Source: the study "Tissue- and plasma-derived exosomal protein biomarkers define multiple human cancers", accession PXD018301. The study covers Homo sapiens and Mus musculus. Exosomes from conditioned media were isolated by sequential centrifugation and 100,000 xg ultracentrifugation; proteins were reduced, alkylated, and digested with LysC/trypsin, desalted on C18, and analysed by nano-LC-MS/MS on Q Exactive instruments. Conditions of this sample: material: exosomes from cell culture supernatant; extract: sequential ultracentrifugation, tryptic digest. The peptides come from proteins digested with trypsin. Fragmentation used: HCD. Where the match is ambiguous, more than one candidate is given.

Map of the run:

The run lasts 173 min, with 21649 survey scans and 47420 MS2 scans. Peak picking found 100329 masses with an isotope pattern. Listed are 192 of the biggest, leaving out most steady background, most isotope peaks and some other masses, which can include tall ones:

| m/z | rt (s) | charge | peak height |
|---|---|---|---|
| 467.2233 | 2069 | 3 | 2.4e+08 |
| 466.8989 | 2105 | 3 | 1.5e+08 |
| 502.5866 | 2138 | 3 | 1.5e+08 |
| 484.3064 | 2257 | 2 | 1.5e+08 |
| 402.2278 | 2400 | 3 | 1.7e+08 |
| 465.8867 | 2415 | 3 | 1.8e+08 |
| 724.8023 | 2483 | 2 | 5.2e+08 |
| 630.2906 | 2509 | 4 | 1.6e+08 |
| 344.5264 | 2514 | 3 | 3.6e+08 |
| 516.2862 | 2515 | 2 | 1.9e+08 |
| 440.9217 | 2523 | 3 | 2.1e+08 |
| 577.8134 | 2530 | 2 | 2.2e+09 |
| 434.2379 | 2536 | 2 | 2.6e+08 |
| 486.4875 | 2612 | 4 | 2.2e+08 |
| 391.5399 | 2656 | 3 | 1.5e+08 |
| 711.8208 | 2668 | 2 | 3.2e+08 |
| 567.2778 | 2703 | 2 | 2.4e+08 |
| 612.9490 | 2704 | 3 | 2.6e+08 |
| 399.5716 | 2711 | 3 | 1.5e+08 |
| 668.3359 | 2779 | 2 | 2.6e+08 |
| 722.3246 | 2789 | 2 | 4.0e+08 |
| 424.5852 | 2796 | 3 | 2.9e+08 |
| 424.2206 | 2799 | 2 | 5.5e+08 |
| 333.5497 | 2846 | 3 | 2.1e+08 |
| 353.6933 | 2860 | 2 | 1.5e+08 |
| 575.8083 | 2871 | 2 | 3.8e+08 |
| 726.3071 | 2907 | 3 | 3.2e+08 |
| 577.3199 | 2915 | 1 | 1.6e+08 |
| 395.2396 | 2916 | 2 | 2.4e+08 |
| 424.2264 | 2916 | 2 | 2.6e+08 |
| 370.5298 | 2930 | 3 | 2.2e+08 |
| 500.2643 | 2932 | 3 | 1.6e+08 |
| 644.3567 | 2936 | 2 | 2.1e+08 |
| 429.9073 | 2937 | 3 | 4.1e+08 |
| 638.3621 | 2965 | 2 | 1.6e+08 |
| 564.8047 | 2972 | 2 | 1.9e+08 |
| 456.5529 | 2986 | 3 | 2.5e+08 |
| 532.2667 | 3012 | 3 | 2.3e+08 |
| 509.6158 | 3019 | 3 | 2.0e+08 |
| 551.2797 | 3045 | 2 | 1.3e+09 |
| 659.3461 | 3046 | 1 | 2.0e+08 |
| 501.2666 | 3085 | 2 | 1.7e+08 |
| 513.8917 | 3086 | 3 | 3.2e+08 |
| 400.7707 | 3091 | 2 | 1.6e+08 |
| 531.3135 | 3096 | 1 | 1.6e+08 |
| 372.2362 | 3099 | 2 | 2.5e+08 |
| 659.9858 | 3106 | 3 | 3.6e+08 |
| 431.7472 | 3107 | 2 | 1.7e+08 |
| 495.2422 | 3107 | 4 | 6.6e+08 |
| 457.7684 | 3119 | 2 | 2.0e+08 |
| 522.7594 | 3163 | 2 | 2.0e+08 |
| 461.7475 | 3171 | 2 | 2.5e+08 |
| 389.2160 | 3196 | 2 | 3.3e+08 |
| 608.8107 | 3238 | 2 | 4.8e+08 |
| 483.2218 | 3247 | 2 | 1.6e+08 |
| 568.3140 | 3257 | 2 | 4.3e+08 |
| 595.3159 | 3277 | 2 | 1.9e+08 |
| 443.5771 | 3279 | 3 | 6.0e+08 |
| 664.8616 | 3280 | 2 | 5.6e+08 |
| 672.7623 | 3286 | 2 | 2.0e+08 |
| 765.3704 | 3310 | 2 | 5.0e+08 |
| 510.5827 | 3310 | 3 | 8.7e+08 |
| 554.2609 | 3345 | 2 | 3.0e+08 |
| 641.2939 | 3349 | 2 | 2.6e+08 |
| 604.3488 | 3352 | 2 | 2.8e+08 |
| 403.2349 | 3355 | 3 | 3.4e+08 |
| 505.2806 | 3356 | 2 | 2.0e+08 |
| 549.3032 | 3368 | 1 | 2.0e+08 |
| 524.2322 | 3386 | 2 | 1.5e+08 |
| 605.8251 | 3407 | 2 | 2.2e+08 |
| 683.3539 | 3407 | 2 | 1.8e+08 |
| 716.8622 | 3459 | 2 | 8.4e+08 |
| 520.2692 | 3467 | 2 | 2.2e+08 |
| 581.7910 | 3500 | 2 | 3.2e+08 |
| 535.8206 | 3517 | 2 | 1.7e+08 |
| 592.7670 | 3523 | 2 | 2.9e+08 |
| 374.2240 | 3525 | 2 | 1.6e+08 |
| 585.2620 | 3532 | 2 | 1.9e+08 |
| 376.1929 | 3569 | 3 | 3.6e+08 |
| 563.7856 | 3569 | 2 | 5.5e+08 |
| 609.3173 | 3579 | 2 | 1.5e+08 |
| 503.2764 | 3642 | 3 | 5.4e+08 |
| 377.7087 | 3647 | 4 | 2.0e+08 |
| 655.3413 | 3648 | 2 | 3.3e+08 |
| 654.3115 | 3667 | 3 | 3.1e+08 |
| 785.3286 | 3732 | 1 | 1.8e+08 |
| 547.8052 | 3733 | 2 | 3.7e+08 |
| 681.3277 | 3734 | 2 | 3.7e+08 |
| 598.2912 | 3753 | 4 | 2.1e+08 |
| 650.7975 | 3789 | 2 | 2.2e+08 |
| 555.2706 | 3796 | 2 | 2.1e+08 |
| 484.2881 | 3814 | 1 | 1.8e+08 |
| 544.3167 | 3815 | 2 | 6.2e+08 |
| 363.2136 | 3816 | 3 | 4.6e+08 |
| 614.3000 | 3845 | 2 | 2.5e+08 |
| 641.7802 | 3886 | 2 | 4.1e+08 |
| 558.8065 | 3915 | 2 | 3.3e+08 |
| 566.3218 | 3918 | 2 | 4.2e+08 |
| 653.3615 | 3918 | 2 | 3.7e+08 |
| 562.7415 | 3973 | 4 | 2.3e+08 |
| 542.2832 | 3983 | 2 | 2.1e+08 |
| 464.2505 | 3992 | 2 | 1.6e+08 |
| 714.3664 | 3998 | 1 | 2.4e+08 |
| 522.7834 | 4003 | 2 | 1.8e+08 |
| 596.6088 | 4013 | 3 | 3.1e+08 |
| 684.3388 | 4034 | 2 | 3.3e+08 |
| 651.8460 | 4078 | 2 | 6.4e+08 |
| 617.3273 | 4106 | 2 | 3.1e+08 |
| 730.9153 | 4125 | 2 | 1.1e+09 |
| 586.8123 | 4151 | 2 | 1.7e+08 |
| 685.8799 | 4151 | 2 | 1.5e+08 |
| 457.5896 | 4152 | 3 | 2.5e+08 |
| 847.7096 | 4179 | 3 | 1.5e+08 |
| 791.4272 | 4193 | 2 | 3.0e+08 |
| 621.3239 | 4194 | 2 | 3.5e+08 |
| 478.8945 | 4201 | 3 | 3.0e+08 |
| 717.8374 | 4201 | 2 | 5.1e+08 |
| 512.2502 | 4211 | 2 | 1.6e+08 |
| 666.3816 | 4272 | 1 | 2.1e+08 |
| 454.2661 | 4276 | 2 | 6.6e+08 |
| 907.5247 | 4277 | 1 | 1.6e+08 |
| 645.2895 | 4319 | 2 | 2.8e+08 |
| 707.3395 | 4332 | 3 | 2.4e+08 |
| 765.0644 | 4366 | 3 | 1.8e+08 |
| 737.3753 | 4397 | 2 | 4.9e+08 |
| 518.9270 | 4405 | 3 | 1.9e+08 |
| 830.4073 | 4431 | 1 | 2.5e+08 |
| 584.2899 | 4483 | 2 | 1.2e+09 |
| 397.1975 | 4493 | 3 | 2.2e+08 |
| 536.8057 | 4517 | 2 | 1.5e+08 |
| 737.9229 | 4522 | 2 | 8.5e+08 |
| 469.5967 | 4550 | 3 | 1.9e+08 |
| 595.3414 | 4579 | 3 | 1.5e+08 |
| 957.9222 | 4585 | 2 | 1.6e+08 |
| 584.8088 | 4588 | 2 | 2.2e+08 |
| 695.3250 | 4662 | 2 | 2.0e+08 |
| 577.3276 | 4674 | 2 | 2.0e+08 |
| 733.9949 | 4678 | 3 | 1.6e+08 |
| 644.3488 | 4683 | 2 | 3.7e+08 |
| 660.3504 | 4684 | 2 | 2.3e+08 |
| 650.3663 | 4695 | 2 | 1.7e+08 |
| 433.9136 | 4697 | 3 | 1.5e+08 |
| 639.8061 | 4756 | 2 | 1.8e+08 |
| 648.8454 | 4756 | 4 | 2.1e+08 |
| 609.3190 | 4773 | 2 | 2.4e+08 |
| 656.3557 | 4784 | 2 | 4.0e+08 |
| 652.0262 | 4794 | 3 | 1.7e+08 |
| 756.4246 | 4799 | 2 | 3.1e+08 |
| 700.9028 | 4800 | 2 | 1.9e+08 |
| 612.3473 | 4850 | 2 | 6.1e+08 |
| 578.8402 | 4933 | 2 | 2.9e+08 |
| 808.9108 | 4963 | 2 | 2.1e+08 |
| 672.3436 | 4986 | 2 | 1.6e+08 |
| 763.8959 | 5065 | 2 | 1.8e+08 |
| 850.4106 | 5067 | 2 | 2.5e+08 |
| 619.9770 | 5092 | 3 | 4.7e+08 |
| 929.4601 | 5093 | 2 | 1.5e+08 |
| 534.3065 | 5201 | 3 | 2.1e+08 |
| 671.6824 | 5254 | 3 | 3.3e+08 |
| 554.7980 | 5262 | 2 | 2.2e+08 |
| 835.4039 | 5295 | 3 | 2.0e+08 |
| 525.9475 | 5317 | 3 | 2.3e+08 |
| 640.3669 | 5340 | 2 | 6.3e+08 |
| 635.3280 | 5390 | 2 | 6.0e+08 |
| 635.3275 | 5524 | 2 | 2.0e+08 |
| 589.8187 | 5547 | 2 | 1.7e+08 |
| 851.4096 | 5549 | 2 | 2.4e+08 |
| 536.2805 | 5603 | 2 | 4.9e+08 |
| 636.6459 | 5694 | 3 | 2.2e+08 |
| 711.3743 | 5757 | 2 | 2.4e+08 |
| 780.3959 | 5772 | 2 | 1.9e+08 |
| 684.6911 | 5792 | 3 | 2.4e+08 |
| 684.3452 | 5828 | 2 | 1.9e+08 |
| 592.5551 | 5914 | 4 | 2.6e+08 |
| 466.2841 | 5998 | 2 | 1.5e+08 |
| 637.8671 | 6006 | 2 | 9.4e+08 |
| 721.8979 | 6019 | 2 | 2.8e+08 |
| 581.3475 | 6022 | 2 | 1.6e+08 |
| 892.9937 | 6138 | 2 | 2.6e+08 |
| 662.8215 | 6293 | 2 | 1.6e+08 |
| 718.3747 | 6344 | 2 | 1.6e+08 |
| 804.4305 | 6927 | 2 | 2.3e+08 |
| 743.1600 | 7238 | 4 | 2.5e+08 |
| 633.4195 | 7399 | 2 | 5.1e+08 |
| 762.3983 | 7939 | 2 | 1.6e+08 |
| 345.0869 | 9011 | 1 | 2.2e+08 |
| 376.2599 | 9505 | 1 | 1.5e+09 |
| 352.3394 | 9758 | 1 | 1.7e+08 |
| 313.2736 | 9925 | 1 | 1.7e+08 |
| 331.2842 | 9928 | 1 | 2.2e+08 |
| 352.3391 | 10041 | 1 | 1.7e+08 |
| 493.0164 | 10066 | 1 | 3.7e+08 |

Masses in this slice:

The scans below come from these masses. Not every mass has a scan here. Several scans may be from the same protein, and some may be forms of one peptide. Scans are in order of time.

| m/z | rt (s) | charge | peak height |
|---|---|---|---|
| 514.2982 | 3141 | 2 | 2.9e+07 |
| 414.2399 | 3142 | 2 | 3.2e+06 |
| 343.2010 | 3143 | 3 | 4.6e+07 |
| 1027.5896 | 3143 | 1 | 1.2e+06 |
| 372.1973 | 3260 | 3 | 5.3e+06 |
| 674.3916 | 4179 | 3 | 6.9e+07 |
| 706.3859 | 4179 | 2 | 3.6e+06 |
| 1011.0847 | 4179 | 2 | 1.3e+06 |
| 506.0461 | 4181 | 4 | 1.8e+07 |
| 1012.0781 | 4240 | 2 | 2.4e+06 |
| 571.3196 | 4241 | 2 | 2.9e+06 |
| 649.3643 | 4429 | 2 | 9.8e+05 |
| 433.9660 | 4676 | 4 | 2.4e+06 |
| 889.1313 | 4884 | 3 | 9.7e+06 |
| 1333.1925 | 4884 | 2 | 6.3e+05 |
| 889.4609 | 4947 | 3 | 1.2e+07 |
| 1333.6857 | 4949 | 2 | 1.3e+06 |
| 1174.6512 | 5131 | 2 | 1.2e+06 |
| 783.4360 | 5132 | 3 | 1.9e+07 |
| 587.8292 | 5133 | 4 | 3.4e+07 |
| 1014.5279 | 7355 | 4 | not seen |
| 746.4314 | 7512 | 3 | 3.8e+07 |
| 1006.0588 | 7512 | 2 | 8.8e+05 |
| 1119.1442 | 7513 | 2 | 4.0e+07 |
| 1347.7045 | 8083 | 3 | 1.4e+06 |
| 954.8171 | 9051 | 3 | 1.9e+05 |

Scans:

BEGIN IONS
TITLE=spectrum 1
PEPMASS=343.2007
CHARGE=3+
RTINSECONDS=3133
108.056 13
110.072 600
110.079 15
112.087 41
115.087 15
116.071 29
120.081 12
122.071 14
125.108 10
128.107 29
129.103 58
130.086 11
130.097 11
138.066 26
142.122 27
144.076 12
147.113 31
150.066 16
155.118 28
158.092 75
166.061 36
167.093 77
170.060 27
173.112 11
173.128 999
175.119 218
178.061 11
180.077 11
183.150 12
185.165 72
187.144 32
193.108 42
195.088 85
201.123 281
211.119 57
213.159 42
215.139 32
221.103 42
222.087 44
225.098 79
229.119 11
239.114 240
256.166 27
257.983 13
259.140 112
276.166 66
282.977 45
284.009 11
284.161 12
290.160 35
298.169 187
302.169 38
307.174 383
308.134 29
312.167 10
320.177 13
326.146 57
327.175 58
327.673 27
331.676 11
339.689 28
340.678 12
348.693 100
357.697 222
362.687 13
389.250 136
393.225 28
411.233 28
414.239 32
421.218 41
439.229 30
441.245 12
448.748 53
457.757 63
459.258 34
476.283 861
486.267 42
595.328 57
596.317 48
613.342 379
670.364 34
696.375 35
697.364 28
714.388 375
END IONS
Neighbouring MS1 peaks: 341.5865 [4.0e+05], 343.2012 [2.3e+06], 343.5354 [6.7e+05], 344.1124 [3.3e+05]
Best candidate: ISLTHSLTR
Confidence: near certain, 99%
Source protein: Complement C3 (C3, Q2UVX4, Bos taurus), a common contaminant
Annotated peaks:
y1 175.119
y2 276.166
y3 389.250
y4 476.283
y5 613.342
y5++ 307.174
y6 714.388
y6++ 357.697
y7++ 414.239
y8++ 457.757
b2 201.123
b6++ 320.177
y1-NH3 158.092
y2-NH3 259.140
y4-NH3 459.258
y5-H2O 595.328
y5-NH3 596.317
y5-H2O++ 298.169
y6-H2O 696.375
y6-NH3 697.364
y6-H2O++ 348.693
y8-H2O++ 448.748
a2 173.128
int(LT-CO) 187.144
int(TH-CO) 211.119
int(LT) 215.139
int(TH-H2O) 221.103
int(HS) 225.098
int(TH) 239.114
int(SLT-H2O) 284.161
int(SLT) 302.169
int(THS-H2O) 308.134
int(THS) 326.146
int(SLTH) 439.229
imm(H) 110.072
imm(R-NH3) 112.087

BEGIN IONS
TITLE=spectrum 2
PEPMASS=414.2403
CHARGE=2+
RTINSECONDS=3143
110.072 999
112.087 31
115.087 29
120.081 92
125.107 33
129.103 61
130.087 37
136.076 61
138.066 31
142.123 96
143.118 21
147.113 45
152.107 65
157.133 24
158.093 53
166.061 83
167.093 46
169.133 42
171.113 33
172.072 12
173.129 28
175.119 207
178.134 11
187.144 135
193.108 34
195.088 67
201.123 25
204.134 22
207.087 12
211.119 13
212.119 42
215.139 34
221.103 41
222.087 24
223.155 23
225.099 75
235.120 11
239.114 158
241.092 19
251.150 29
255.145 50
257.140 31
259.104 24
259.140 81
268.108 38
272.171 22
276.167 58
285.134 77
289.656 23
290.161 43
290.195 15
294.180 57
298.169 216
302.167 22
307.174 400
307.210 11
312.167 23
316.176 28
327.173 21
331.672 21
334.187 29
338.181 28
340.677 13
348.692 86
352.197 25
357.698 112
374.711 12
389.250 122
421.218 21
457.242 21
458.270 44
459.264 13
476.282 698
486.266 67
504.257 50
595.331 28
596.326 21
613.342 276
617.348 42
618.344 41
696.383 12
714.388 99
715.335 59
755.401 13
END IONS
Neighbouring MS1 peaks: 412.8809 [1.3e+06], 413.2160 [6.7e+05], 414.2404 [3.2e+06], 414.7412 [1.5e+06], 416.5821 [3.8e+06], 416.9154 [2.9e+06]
Against scan 1, the neutral mass is about 200.11 Da lighter. The two peak together, so the shorter may have broken off the longer in the ion source. Shared peaks include scan 1's y1, y2, y3, y4, y5, y5++, y6 and y6++.
Best candidate: LTHSLTR
Confidence: near certain, 99%
Source protein: Complement C3 (C3, Q2UVX4, Bos taurus), a common contaminant
Annotated peaks:
y1 175.119
y2 276.167
y3 389.250
y4 476.282
y5 613.342
y5++ 307.174
y6 714.388
y6++ 357.698
b2 215.139
b3 352.197
y1-NH3 158.093
y2-NH3 259.140
y4-H2O 458.270
y5-H2O 595.331
y5-H2O++ 298.169
y6-H2O 696.383
y6-H2O++ 348.692
b3-H2O 334.187
b4-H2O 421.218
a2 187.144
int(SL-CO) 173.129
int(SL) 201.123
int(HS-H2O) 207.087
int(TH-CO) 211.119
int(TH-H2O) 221.103
int(HS) 225.099
int(TH) 239.114
int(HSL) 338.181
imm(H) 110.072
imm(R-NH3) 112.087

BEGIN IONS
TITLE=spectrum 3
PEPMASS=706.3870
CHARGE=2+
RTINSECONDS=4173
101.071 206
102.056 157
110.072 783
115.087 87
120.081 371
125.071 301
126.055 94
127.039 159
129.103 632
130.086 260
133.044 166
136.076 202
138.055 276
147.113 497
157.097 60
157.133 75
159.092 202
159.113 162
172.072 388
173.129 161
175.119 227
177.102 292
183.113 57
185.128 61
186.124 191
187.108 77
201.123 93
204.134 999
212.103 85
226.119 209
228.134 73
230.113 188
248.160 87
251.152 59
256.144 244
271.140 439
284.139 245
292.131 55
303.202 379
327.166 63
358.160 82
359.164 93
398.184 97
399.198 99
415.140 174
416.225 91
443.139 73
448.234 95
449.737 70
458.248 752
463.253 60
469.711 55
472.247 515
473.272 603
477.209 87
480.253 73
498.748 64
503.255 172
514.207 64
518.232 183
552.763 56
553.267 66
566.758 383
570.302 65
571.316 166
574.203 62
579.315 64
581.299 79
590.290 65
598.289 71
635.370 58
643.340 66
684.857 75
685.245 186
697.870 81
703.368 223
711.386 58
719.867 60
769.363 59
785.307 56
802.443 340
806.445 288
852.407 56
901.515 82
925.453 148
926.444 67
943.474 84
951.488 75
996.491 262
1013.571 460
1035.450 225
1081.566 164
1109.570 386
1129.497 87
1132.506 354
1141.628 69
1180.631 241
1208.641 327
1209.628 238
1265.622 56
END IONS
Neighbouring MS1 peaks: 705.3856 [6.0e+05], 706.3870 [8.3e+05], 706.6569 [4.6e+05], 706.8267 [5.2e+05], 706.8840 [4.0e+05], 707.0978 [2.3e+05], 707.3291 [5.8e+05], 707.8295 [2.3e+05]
Best candidate: NGVQPSRADALVGK
Confidence: near certain, 99%
Source protein: Complement C3 (C3, Q2UVX4, Bos taurus), a common contaminant
Annotated peaks:
y1 147.113
y2 204.134
y3 303.202
y10 1013.571
y11 1141.628
y11++ 571.316
b2 172.072
b3 271.140
b4 399.198
b9 925.453
b10 996.491
b10++ 498.748
b11 1109.570
b12 1208.641
y1-H2O 129.103
y1-NH3 130.086
y2-H2O 186.124
y2-NH3 187.108
precursor-NH3++ 697.870
imm(Q) 101.071

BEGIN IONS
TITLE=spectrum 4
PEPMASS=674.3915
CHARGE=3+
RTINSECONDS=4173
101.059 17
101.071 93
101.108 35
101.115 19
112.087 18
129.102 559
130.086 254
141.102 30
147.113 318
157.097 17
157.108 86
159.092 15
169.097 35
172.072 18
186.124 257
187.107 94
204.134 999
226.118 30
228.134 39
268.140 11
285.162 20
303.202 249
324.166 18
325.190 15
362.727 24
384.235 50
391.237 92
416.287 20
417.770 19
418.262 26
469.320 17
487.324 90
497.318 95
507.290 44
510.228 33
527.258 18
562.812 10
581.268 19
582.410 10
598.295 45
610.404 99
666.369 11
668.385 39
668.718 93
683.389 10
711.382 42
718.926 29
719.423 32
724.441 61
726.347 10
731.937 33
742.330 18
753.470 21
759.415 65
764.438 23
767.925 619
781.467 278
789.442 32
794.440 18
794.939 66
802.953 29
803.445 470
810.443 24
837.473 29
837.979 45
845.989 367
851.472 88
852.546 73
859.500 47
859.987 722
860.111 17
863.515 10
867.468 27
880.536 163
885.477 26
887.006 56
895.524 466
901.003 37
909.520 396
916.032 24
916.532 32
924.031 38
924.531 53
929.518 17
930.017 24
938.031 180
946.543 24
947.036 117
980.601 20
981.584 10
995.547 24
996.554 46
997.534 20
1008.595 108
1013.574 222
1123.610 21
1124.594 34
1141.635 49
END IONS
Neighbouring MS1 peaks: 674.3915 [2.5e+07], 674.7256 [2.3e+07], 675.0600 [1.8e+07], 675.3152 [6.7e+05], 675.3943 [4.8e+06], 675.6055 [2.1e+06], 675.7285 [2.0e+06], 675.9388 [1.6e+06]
Against scan 3, this peptide measures about 609.39 Da heavier. The two peak together, so the shorter may have broken off the longer in the ion source. Recurring here: scan 3's y1, y2, y3, y10 and y11. Moved by the same mass, divided by the ion's charge: that scan's b2 to 781.467 (b7 here), b3 to 880.536 (b8 here), b4 to 1008.595 (b9 here), b10++ to 803.445 (b15++ here).
Best candidate: RQVLLNGVQPSRADALVGK
Confidence: near certain, 99%
Source protein: Complement C3 (C3, Q2UVX4, Bos taurus), a common contaminant
Annotated peaks:
y1 147.113
y2 204.134
y3 303.202
y4 416.287
y5 487.324
y10 1013.574
y10++ 507.290
y11 1141.635
b3 384.235
b4 497.318
b5 610.404
b6 724.441
b6++ 362.727
b7 781.467
b7++ 391.237
b8 880.536
b9 1008.595
b14++ 767.925
b15++ 803.445
b16++ 859.987
b17++ 909.520
b18++ 938.031
y1-H2O 129.102
y1-NH3 130.086
y2-H2O 186.124
y2-NH3 187.107
y10-NH3 996.554
y11-NH3++ 562.812
y18-H2O++ 924.031
b2-NH3 268.140
b7-NH3 764.438
b8-NH3 863.515
b14-NH3++ 759.415
b15-H2O++ 794.440
b16-NH3++ 851.472
b17-NH3++ 901.003
b18-NH3++ 929.518
a5 582.410
a7 753.470
a8 852.546
a9 980.601
precursor-H2O+++ 668.385
precursor-NH3+++ 668.718
int(GV) 157.097
int(NG) 172.072
int(QP) 226.118
int(QV) 228.134
int(PSRAD) 527.258
int(PSRADA) 598.295
imm(Q) 101.071
imm(K) 101.108
imm(R-NH3) 112.087
y18-H2O++ isotope 924.531
b18-NH3++ isotope 930.017

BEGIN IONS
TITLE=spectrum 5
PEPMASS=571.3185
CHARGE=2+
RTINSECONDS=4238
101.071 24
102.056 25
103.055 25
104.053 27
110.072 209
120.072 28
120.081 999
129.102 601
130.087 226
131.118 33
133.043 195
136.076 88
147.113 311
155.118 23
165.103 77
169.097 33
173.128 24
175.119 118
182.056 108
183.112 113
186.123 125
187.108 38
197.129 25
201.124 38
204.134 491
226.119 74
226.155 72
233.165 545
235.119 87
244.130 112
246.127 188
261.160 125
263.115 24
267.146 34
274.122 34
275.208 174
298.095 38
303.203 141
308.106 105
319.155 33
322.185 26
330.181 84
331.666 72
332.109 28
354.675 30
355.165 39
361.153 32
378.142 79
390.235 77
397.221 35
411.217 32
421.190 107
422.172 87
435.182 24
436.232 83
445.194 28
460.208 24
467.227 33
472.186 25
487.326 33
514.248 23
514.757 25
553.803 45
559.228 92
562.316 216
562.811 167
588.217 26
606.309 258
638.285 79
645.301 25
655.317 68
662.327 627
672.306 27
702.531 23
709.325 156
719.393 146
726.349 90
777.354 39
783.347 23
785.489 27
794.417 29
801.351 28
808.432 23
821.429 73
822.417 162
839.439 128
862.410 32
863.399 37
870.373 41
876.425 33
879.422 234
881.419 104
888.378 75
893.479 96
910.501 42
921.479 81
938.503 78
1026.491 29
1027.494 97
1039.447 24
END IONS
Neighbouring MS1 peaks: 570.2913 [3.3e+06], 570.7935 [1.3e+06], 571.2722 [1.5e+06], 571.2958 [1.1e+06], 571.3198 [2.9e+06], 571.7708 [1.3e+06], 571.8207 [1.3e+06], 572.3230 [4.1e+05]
Compared with scan 3, this peptide measures about 270.14 Da lighter. Recurring here: scan 3's y1, y2 and y3. Shifted by that mass: scan 3's b9 to 655.317 (b6 here), b10 to 726.349 (b7 here), b11 to 839.439 (b8 here), b12 to 938.503 (b9 here).
Best candidate: QPSRADALVGK
Confidence: near certain, 99%
Source protein: Complement C3 (C3, Q2UVX4, Bos taurus), a common contaminant
Annotated peaks:
y1 147.113
y2 204.134
y3 303.203
y5 487.326
b2 226.119
b6 655.317
b7 726.349
b8 839.439
b9 938.503
y1-H2O 129.102
y1-NH3 130.087
y2-H2O 186.123
y2-NH3 187.108
b6-NH3 638.285
b6-H2O++ 319.155
b7-NH3 709.325
b7-H2O++ 354.675
b7-NH3++ 355.165
b8-H2O 821.429
b8-NH3 822.417
b8-H2O++ 411.217
b9-NH3 921.479
a1 101.071
precursor-H2O++ 562.316
precursor-NH3++ 562.811

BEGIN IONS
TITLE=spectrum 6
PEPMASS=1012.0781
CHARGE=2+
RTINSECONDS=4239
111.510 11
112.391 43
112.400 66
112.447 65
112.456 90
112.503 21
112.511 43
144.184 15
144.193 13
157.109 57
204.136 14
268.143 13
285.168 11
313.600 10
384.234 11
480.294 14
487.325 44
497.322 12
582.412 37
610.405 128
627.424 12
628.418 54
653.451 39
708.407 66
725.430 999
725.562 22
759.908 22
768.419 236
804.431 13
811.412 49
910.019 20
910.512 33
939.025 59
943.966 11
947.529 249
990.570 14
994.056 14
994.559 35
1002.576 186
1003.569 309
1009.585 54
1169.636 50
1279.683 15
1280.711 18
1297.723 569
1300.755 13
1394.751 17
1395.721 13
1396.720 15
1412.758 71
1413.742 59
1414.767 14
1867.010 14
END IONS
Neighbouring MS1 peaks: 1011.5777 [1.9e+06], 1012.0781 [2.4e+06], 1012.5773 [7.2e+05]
Best candidate: RQVLLN(deam)GVQPSRADALVGK selected as M+1
Confidence: likely, 75%
Source protein: Complement C3 (C3, Q2UVX4, Bos taurus), a common contaminant, if the peptide is right
Annotated peaks:
y2 204.136
y5 487.325
y13 1297.723
y14 1412.758
b2 285.168
b3 384.234
b4 497.322
b5 610.405
b6 725.430
b9 1009.585
b14++ 768.419
b17++ 910.019
y13-NH3 1280.711
y14-H2O 1394.751
y14-NH3 1395.721
b2-NH3 268.143
b4-NH3 480.294
b6-NH3 708.407
b14-NH3++ 759.908
a5 582.412
precursor-H2O++ 1002.576
y14-NH3 isotope 1396.720

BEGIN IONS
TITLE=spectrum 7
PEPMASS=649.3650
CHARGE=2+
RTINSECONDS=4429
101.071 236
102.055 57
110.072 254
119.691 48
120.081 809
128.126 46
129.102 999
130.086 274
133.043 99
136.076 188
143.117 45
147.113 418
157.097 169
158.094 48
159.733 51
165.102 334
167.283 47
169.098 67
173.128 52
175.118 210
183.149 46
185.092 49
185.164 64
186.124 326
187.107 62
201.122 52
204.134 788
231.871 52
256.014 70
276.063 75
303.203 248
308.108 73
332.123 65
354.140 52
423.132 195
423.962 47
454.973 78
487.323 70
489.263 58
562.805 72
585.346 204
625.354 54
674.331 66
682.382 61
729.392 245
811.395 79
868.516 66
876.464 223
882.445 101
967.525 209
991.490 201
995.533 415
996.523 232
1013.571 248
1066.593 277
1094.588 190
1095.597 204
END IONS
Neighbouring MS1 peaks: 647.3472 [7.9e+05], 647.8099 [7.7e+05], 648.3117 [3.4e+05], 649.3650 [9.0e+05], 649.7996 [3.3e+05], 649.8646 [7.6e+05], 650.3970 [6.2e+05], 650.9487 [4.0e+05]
Compared with scan 3, the neutral mass is about 114.04 Da lighter. The peaks in common include that scan's y1, y2, y3 and y10. Shifted by that mass: scan 3's b3 to 157.097 (b2 here), b9 to 811.395 (b8 here), b10 to 882.445 (b9 here), b11 to 995.533 (b10 here), b12 to 1094.588 (b11 here).
Best candidate: GVQPSRADALVGK
Confidence: near certain, 99%
Source protein: Complement C3 (C3, Q2UVX4, Bos taurus), a common contaminant
Annotated peaks:
y1 147.113
y2 204.134
y3 303.203
y5 487.323
y10 1013.571
b2 157.097
b8 811.395
b9 882.445
b10 995.533
b11 1094.588
y1-NH3 130.086
y2-H2O 186.124
y2-NH3 187.107
y11-NH3++ 562.805
b10-H2O++ 489.263
a2 129.102
a10 967.525
a11 1066.593
int(PS) 185.092
imm(Q) 101.071
b11 isotope 1095.597

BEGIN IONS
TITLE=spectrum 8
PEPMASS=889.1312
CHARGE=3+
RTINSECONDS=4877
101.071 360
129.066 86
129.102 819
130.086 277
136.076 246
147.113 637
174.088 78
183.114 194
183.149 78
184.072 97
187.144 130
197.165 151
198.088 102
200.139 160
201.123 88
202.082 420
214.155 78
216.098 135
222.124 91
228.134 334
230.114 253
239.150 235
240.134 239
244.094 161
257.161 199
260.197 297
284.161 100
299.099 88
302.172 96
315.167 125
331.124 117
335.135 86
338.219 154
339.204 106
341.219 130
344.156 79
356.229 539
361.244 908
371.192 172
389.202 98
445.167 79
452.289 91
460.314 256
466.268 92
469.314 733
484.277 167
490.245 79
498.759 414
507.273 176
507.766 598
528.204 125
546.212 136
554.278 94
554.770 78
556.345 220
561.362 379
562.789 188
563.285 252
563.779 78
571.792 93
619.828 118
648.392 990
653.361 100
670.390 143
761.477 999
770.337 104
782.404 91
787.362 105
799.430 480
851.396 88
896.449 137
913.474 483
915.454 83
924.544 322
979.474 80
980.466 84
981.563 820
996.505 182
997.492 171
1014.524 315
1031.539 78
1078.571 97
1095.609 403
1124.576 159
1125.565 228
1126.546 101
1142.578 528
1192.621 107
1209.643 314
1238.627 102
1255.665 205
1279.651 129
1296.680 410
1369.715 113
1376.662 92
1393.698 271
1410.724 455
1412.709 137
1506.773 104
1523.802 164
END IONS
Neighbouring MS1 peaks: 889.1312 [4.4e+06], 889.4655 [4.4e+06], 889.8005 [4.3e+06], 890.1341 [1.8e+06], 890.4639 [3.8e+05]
Best candidate: KQVLSNENTQLNSNNGYLSTVTIK
Confidence: near certain, 99%
Source protein: Complement C3 (C3, Q2UVX4, Bos taurus), a common contaminant
Annotated peaks:
y1 147.113
y2 260.197
y3 361.244
y4 460.314
y5 561.362
y6 648.392
y7 761.477
y8 924.544
y9 981.563
y10 1095.609
y11 1209.643
y12 1296.680
y13 1410.724
y14 1523.802
b2 257.161
b3 356.229
b4 469.314
b5 556.345
b6 670.390
b7 799.430
b8 913.474
b9 1014.524
b9++ 507.766
b10 1142.578
b10++ 571.792
b11 1255.665
b12 1369.715
y1-H2O 129.102
y1-NH3 130.086
y10-NH3 1078.571
y11-NH3 1192.621
y12-NH3 1279.651
y13-NH3 1393.698
y14-NH3 1506.773
b2-H2O 239.150
b2-NH3 240.134
b3-H2O 338.219
b3-NH3 339.204
b4-NH3 452.289
b6-NH3 653.361
b7-NH3 782.404
b8-NH3 896.449
b9-H2O 996.505
b9-NH3 997.492
b9-H2O++ 498.759
b10-H2O 1124.576
b10-H2O++ 562.789
b10-NH3++ 563.285
b11-NH3 1238.627
b11-NH3++ 619.828
int(SN-CO) 174.088
int(LS-H2O) 183.114
int(SN-H2O) 184.072
int(NT-H2O) 198.088
int(QV-CO) 200.139
int(LS) 201.123
int(SN) 202.082
int(NT) 216.098
int(QV) 228.134
int(TQ) 230.114
int(NE) 244.094
int(LST-H2O) 284.161
int(LST) 302.172
int(LSN) 315.167
int(SNE) 331.124
int(NGY) 335.135
int(QVL) 341.219
int(NTQ) 344.156
int(STVT) 389.202
int(SNEN) 445.167
imm(Q) 101.071
imm(Y) 136.076

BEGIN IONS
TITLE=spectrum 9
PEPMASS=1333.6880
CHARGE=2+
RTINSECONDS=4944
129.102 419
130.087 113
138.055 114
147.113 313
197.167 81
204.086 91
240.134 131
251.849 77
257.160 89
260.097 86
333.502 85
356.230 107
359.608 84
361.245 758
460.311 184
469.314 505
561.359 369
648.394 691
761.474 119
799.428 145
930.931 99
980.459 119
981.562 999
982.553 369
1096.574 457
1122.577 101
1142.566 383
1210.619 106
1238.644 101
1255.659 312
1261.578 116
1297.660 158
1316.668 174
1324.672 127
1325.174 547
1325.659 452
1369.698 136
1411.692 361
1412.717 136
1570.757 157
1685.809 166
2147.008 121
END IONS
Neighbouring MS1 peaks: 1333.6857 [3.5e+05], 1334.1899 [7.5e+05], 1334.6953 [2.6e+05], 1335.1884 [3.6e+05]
Relative to scan 8, the neutral mass is about 0.99 Da heavier. The peaks in common include scan 8's b12, y1, y3, y4, y5, y6, y7 and y9. Shifted by that mass: scan 8's y11 to 1210.619, y12 to 1297.660, y13 to 1411.692.
Best candidate: KQVLSNENTQLNSNN(deam)GYLSTVTIK
Confidence: near certain, 99%
Source protein: Complement C3 (C3, Q2UVX4, Bos taurus), a common contaminant
Annotated peaks:
y1 147.113
y3 361.245
y4 460.311
y5 561.359
y6 648.394
y7 761.474
y9 981.562
y10 1096.574
y11 1210.619
y12 1297.660
y13 1411.692
b2 257.160
b3 356.230
b4 469.314
b7 799.428
b10 1142.566
b11 1255.659
b12 1369.698
b14 1570.757
b15 1685.809
y1-H2O 129.102
y1-NH3 130.087
b2-NH3 240.134
b11-NH3 1238.644
precursor-H2O++ 1324.672
precursor-NH3++ 1325.174

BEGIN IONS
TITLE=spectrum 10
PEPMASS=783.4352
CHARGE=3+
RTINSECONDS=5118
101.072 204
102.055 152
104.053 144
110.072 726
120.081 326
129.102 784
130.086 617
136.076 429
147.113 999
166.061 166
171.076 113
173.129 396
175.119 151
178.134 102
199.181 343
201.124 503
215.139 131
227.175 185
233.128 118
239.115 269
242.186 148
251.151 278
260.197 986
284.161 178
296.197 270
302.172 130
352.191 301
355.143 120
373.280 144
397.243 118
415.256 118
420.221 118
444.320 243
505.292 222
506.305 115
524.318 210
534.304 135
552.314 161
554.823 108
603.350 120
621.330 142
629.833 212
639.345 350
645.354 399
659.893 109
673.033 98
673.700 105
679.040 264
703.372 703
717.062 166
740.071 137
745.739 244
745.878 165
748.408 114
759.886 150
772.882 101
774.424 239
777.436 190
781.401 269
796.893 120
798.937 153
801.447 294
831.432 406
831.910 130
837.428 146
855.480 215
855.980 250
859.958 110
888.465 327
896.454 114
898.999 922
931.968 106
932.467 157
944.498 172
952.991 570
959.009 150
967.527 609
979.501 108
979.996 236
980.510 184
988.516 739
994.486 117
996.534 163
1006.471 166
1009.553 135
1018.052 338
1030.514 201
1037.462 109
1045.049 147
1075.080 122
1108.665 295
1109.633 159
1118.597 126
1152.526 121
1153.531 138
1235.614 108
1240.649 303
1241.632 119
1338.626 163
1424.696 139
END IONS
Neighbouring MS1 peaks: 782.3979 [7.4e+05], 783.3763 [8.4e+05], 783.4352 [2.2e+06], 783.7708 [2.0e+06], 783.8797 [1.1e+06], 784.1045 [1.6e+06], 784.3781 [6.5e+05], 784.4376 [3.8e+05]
Against scan 1, this peptide measures about 1320.70 Da heavier. Shared peaks include scan 1's b2. Moved by the same mass, divided by the ion's charge: that scan's y5++ to 967.527 (y18++ here), y6++ to 1018.052 (y19++ here).
Best candidate: ISLTHSLTRVPINDGNGEAILK
Confidence: near certain, 99%
Source protein: Complement C3 (C3, Q2UVX4, Bos taurus), a common contaminant
Annotated peaks:
y1 147.113
y2 260.197
y3 373.280
y4 444.320
y8 801.447
y10 1030.514
y12 1240.649
y14++ 748.408
y15++ 798.937
y16++ 855.480
y17++ 898.999
y18++ 967.527
y19++ 1018.052
y19+++ 679.040
y21+++ 745.739
b2 201.124
b4 415.256
b5 552.314
b6 639.345
b9++ 505.292
b10++ 554.823
b11++ 603.350
b12++ 659.893
b14++ 774.424
b16++ 859.958
b17++ 888.465
b18++ 952.991
b19++ 988.516
b20++ 1045.049
y1-H2O 129.102
y1-NH3 130.086
y2-H2O 242.186
y18-NH3++ 959.009
b3-H2O 296.197
b4-H2O 397.243
b5-H2O 534.304
b6-H2O 621.330
b19-H2O++ 979.501
b19-NH3++ 979.996
a2 173.129
a5 524.318
precursor-H2O+++ 777.436
int(IL-CO) 199.181
int(LT) 215.139
int(IL) 227.175
int(TH) 239.115
int(SLT-H2O) 284.161
int(SLT) 302.172
imm(E) 102.055
imm(H) 110.072
y16++ isotope 855.980

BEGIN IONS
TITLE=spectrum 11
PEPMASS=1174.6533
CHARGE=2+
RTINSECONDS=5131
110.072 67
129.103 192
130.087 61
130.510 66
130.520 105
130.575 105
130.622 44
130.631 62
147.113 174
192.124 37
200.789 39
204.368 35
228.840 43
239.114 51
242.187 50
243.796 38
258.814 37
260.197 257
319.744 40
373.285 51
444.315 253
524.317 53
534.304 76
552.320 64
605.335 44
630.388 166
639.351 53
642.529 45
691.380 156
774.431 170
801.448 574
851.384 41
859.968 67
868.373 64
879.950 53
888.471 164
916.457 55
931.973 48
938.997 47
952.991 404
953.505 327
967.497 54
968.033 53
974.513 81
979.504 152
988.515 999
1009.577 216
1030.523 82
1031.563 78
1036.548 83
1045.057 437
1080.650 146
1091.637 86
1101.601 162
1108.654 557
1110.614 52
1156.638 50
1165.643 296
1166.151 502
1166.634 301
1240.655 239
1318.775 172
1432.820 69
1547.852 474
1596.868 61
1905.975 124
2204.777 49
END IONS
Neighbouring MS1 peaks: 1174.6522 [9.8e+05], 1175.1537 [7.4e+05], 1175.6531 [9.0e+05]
The same neutral mass as scan 10, at another charge and at about the same time. The peaks in common include scan 10's b20++, y1, y2, y3, y4, y8, y10 and y12.
Best candidate: ISLTHSLTRVPINDGNGEAILK
Confidence: near certain, 99%
Source protein: Complement C3 (C3, Q2UVX4, Bos taurus), a common contaminant
Annotated peaks:
y1 147.113
y2 260.197
y3 373.285
y4 444.315
y6 630.388
y8 801.448
y9 916.457
y10 1030.523
y12 1240.655
y15 1596.868
b5 552.320
b6 639.351
b9 1009.577
b10 1108.654
b12 1318.775
b13 1432.820
b14 1547.852
b14++ 774.431
b16++ 859.968
b17++ 888.471
b18++ 952.991
b19++ 988.515
b20++ 1045.057
b21++ 1101.601
y1-H2O 129.103
y1-NH3 130.087
y2-H2O 242.187
b5-H2O 534.304
b10-NH3 1091.637
b17-NH3++ 879.950
b19-H2O++ 979.504
b20-NH3++ 1036.548
a5 524.317
a10 1080.650
precursor-H2O++ 1165.643
precursor-NH3++ 1166.151
int(TH) 239.114
imm(H) 110.072

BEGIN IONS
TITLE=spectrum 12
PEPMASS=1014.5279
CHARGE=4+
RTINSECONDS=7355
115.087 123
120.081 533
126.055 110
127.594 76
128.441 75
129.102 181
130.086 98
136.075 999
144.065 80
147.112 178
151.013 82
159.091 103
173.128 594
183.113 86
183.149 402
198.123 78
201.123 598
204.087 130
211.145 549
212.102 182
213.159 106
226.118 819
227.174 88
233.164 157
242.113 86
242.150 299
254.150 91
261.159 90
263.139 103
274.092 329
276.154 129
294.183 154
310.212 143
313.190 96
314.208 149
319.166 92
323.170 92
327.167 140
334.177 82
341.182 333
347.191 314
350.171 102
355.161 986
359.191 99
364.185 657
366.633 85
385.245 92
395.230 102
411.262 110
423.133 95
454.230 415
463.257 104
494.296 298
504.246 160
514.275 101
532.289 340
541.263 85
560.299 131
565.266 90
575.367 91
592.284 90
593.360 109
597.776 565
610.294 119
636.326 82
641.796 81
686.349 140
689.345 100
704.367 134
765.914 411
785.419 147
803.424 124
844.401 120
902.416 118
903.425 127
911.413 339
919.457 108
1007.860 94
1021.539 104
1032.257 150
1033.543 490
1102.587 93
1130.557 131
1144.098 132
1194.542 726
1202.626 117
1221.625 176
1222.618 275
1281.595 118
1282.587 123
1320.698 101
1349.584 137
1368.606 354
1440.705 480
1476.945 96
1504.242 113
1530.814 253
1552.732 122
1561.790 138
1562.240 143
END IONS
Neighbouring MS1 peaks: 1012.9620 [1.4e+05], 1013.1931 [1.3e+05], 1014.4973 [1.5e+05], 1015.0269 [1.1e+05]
Best candidate: SIYVSATVILQSGSDM(ox)VEAERTGIPIVTSPYQIHFTK selected as M+1
Confidence: very likely, 90%
Source protein: Complement C3 (C3, Q2UVX4, Bos taurus), a common contaminant
Annotated peaks:
y1 147.112
y3 395.230
y4 532.289
y8 1033.543
y10 1221.625
y11 1320.698
y13 1530.814
y13++ 765.914
y20++ 1144.098
y27++ 1504.242
b2 201.123
b3 364.185
b4 463.257
y1-H2O 129.102
y1-NH3 130.086
y4-H2O 514.275
y7-NH3 919.457
y9-H2O 1102.587
b2-H2O 183.113
b7-H2O 704.367
b8-H2O 803.424
a2 173.128
int(PIV) 310.212
int(TVI) 314.208
int(YVS) 350.171
int(VSAT) 359.191
int(ATVI) 385.245
int(PIVT) 411.262
imm(F) 120.081
imm(Y) 136.075

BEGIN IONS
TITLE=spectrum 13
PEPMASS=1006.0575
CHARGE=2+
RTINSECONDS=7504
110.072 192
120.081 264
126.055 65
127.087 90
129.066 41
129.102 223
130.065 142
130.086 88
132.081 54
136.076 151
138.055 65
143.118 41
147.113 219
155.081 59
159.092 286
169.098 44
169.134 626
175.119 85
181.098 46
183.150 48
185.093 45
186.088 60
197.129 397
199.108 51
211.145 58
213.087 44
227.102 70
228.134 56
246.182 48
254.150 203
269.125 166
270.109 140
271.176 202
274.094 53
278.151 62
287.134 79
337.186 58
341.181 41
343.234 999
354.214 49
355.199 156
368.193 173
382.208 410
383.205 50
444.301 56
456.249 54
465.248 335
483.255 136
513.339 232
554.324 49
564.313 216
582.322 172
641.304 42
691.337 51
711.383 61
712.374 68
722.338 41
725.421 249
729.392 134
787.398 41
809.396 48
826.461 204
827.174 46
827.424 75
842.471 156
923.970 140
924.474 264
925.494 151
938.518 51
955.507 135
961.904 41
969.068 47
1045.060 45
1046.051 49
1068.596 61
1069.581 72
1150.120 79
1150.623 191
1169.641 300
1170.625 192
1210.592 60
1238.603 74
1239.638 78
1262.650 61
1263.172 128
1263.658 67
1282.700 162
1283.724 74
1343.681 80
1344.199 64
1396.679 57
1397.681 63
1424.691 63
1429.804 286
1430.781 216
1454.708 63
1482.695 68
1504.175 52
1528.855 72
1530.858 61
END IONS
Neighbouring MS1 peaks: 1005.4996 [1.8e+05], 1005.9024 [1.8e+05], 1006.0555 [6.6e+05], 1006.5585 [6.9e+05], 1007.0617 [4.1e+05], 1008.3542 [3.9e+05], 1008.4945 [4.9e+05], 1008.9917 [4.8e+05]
Best candidate: PVGQTVFITIETPDGIPVK
Confidence: near certain, 99%
Source protein: Complement C3 (C3, Q2UVX4, Bos taurus), a common contaminant
Annotated peaks:
y1 147.113
y2 246.182
y3 343.234
y5 513.339
y7 725.421
y8 826.461
y9 955.507
y10 1068.596
y11 1169.641
y13 1429.804
y14 1528.855
b2 197.129
b3 254.150
b4 382.208
b5 483.255
b6 582.322
b7 729.392
b8 842.471
y1-H2O 129.102
y1-NH3 130.086
b5-H2O 465.248
b6-H2O 564.313
b7-H2O 711.383
b7-NH3 712.374
a2 169.134
a4 354.214
int(TP-H2O) 181.098
int(IP-CO) 183.150
int(PD-CO) 185.093
int(GQ) 186.088
int(TP) 199.108
int(IP) 211.145
int(PD) 213.087
int(GQT-H2O) 269.125
int(PDG) 270.109
int(GQT) 287.134
imm(F) 120.081

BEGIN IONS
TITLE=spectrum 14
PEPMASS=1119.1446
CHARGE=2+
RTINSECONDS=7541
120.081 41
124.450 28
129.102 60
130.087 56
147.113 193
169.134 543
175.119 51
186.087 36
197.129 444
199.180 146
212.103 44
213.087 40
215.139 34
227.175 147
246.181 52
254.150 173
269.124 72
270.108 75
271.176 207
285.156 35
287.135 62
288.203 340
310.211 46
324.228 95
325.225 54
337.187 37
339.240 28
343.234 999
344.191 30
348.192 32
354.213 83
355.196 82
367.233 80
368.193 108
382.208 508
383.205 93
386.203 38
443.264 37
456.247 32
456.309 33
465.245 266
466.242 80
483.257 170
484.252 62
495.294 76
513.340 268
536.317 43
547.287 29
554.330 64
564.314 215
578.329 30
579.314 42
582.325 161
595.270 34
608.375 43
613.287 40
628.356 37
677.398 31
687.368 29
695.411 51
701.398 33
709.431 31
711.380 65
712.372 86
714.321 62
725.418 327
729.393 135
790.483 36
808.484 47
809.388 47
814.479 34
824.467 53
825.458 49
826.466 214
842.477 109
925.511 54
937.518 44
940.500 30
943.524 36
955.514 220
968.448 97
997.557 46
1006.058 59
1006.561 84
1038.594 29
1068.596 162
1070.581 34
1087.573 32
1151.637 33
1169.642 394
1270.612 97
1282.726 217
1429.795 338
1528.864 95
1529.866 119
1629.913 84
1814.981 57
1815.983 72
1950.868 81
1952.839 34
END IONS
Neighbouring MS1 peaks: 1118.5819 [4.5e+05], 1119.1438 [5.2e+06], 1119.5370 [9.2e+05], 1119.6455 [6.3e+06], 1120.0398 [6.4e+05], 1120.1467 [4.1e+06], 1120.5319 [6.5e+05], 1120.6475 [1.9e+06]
Against scan 13, the neutral mass is about 226.17 Da heavier. The two peak together, so the shorter may have broken off the longer in the ion source. Recurring here: that scan's y5, y7, y8, y9, y10, y11, y13 and y14. Moved by the same mass: scan 13's b4 to 608.375 (b6 here), b5 to 709.431 (b7 here).
Best candidate: LLPVGQTVFITIETPDGIPVK
Confidence: near certain, 99%
Source protein: Complement C3 (C3, Q2UVX4, Bos taurus), a common contaminant
Annotated peaks:
y1 147.113
y2 246.181
y3 343.234
y5 513.340
y7 725.418
y8 826.466
y9 955.514
y10 1068.596
y11 1169.642
y12 1282.726
y13 1429.795
y14 1528.864
y15 1629.913
y17 1814.981
y19++ 1006.058
b2 227.175
b3 324.228
b6 608.375
b7 709.431
y1-H2O 129.102
y1-NH3 130.087
y3-H2O 325.225
y11-H2O 1151.637
b8-H2O 790.483
a2 199.180
int(PV-CO) 169.134
int(GQ) 186.087
int(PV) 197.129
int(PD) 213.087
int(IT) 215.139
int(PVG) 254.150
int(GQT-H2O) 269.124
int(PDG) 270.108
int(VGQ) 285.156
int(GQT) 287.135
int(LPV) 310.211
int(TVF) 348.192
int(LPVG) 367.233
int(PVGQ) 382.208
int(VGQT) 386.203
int(PVGQT) 483.257
int(PDGIPV) 579.314
int(PVGQTV) 582.325
imm(F) 120.081
y19++ isotope 1006.561
y14 isotope 1529.866
y17 isotope 1815.983

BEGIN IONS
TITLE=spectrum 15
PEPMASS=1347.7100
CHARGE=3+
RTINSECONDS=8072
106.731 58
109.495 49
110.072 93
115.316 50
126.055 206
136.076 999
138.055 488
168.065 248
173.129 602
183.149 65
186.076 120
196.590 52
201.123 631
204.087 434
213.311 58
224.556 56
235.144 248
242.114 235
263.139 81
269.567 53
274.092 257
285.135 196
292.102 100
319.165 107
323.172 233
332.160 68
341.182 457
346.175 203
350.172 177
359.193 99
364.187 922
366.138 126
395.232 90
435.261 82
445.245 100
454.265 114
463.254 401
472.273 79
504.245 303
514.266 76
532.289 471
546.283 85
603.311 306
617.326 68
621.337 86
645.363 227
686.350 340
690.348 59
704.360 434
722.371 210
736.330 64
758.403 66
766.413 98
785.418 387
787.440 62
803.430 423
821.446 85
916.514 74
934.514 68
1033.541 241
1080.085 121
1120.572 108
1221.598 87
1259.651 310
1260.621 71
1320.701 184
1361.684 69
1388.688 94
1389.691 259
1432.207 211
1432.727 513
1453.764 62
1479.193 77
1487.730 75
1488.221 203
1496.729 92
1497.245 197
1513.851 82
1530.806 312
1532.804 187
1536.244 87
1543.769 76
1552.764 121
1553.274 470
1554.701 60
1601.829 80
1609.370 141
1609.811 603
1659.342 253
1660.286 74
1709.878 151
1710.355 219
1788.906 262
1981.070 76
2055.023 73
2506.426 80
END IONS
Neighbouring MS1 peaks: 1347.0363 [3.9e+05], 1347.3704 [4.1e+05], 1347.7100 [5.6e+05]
Best candidate: SIYVSATVILQSGSDMVEAERTGIPIVTSPYQ(deam)IHFTK selected as M+2
Confidence: likely, 65%
Not ruled out: SIYVSATVILQ(deam)SGSDMVEAERTGIPIVTSPYQIHFTK selected as M+2 (long shot, 25%)
Source protein: Complement C3 (C3, Q2UVX4, Bos taurus), a common contaminant
Annotated peaks for the first candidate:
y3 395.232
y4 532.289
y5 645.363
y13++ 766.413
y19++ 1080.085
y22++ 1259.651
y26++ 1432.727
y27++ 1496.729
y28++ 1553.274
y29++ 1609.811
y30++ 1659.342
y31++ 1709.878
y33++ 1788.906
b2 201.123
b3 364.187
b4 463.254
b6 621.337
b7 722.371
b8 821.446
b9 934.514
y27-H2O++ 1487.730
y27-NH3++ 1488.221
b3-H2O 346.175
b4-H2O 445.245
b6-H2O 603.311
b7-H2O 704.360
b8-H2O 803.430
b9-H2O 916.514
a2 173.129
a4 435.261
int(YV-CO) 235.144
int(YV) 263.139
int(HF) 285.135
int(YVS-H2O) 332.160
int(YVS) 350.172
int(VSAT) 359.193
imm(H) 110.072
imm(Y) 136.076

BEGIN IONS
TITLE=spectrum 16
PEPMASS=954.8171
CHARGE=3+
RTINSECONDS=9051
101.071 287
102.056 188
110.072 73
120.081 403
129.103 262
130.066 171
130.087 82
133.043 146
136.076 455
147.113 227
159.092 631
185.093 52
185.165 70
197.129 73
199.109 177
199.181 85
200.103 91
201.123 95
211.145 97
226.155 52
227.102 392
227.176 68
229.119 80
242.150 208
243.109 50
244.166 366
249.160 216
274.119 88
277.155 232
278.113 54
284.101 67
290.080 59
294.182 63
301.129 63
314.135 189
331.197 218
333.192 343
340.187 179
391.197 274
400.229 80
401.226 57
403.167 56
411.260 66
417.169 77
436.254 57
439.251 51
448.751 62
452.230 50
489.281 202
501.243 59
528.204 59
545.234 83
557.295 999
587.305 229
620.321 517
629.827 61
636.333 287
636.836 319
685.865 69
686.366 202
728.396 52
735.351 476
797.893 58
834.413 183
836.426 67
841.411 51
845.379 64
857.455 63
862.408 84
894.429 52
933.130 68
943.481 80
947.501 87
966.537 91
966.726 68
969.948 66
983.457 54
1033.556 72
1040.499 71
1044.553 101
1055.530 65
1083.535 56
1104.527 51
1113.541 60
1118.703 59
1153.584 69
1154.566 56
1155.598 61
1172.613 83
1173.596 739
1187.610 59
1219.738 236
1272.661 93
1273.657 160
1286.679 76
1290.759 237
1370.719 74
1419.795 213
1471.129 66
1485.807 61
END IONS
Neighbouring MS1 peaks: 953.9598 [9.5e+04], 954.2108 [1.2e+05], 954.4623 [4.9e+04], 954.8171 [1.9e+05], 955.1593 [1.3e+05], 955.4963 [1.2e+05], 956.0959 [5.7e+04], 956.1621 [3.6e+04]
Best candidate: SSQNQFGILTLSWNIPELVN(deam)MGVWK
Confidence: near certain, 99%
Source protein: Complement C3 (C3, Q2UVX4, Bos taurus), a common contaminant
Annotated peaks:
y1 147.113
y2 333.192
y4 489.281
y5 620.321
y6 735.351
y7 834.413
y8 947.501
y10 1173.596
y10++ 587.305
y11 1286.679
b4 417.169
b5 545.234
b8 862.408
y1-H2O 129.103
y1-NH3 130.087
y10-H2O 1155.598
b5-NH3 528.204
b8-NH3 845.379
b11-NH3 1172.613
int(IPE) 340.187
int(VN(deam)MG) 403.167
int(LSWN) 501.243
imm(Q) 101.071
imm(E) 102.056
imm(F) 120.081
imm(W) 159.092

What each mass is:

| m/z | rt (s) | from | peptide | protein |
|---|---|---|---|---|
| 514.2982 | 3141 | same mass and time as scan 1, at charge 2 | ISLTHSLTR | C3 of Bos taurus, a contaminant |
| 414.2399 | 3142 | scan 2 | LTHSLTR | C3 of Bos taurus, a contaminant |
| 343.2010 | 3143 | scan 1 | ISLTHSLTR | C3 of Bos taurus, a contaminant |
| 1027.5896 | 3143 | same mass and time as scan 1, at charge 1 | ISLTHSLTR | C3 of Bos taurus, a contaminant |
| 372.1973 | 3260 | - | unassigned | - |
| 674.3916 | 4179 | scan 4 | RQVLLNGVQPSRADALVGK | C3 of Bos taurus, a contaminant |
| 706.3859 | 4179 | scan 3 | NGVQPSRADALVGK | C3 of Bos taurus, a contaminant |
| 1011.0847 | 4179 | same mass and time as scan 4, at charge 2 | RQVLLNGVQPSRADALVGK | C3 of Bos taurus, a contaminant |
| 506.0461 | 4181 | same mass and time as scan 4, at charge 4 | RQVLLNGVQPSRADALVGK | C3 of Bos taurus, a contaminant |
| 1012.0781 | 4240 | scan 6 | RQVLLN(deam)GVQPSRADALVGK selected as M+1 (uncertain) | C3 of Bos taurus, a contaminant, if the peptide is right |
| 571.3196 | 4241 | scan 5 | QPSRADALVGK | C3 of Bos taurus, a contaminant |
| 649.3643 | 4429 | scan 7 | GVQPSRADALVGK | C3 of Bos taurus, a contaminant |
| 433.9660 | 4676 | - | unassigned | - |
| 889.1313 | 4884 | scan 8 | KQVLSNENTQLNSNNGYLSTVTIK | C3 of Bos taurus, a contaminant |
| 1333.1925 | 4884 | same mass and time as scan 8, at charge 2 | KQVLSNENTQLNSNNGYLSTVTIK | C3 of Bos taurus, a contaminant |
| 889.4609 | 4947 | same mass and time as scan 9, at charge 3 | KQVLSNENTQLNSNN(deam)GYLSTVTIK | C3 of Bos taurus, a contaminant |
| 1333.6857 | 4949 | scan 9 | KQVLSNENTQLNSNN(deam)GYLSTVTIK | C3 of Bos taurus, a contaminant |
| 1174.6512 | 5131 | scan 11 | ISLTHSLTRVPINDGNGEAILK | C3 of Bos taurus, a contaminant |
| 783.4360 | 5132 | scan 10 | ISLTHSLTRVPINDGNGEAILK | C3 of Bos taurus, a contaminant |
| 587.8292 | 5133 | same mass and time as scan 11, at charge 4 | ISLTHSLTRVPINDGNGEAILK | C3 of Bos taurus, a contaminant |
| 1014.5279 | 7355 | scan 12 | SIYVSATVILQSGSDM(ox)VEAERTGIPIVTSPYQIHFTK selected as M+1 | C3 of Bos taurus, a contaminant |
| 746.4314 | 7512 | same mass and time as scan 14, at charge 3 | LLPVGQTVFITIETPDGIPVK | C3 of Bos taurus, a contaminant |
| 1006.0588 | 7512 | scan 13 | PVGQTVFITIETPDGIPVK | C3 of Bos taurus, a contaminant |
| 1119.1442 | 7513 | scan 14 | LLPVGQTVFITIETPDGIPVK | C3 of Bos taurus, a contaminant |
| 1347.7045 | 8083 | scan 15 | SIYVSATVILQSGSDMVEAERTGIPIVTSPYQ(deam)IHFTK selected as M+2 (uncertain) | C3 of Bos taurus, a contaminant |
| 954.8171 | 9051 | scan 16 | SSQNQFGILTLSWNIPELVN(deam)MGVWK | C3 of Bos taurus, a contaminant |

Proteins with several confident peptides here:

- Scans 1, 2, 3, 4, 5, 7, 8, 9, 10, 11, 12, 13, 14, 15 and 16: 12 peptides of Complement C3 (C3, Q2UVX4, Bos taurus), a common contaminant. These scans cover residues 66-89, 155-175, 180-204 and 281-358 of its 1661 residues. Scan 6 may belong here too.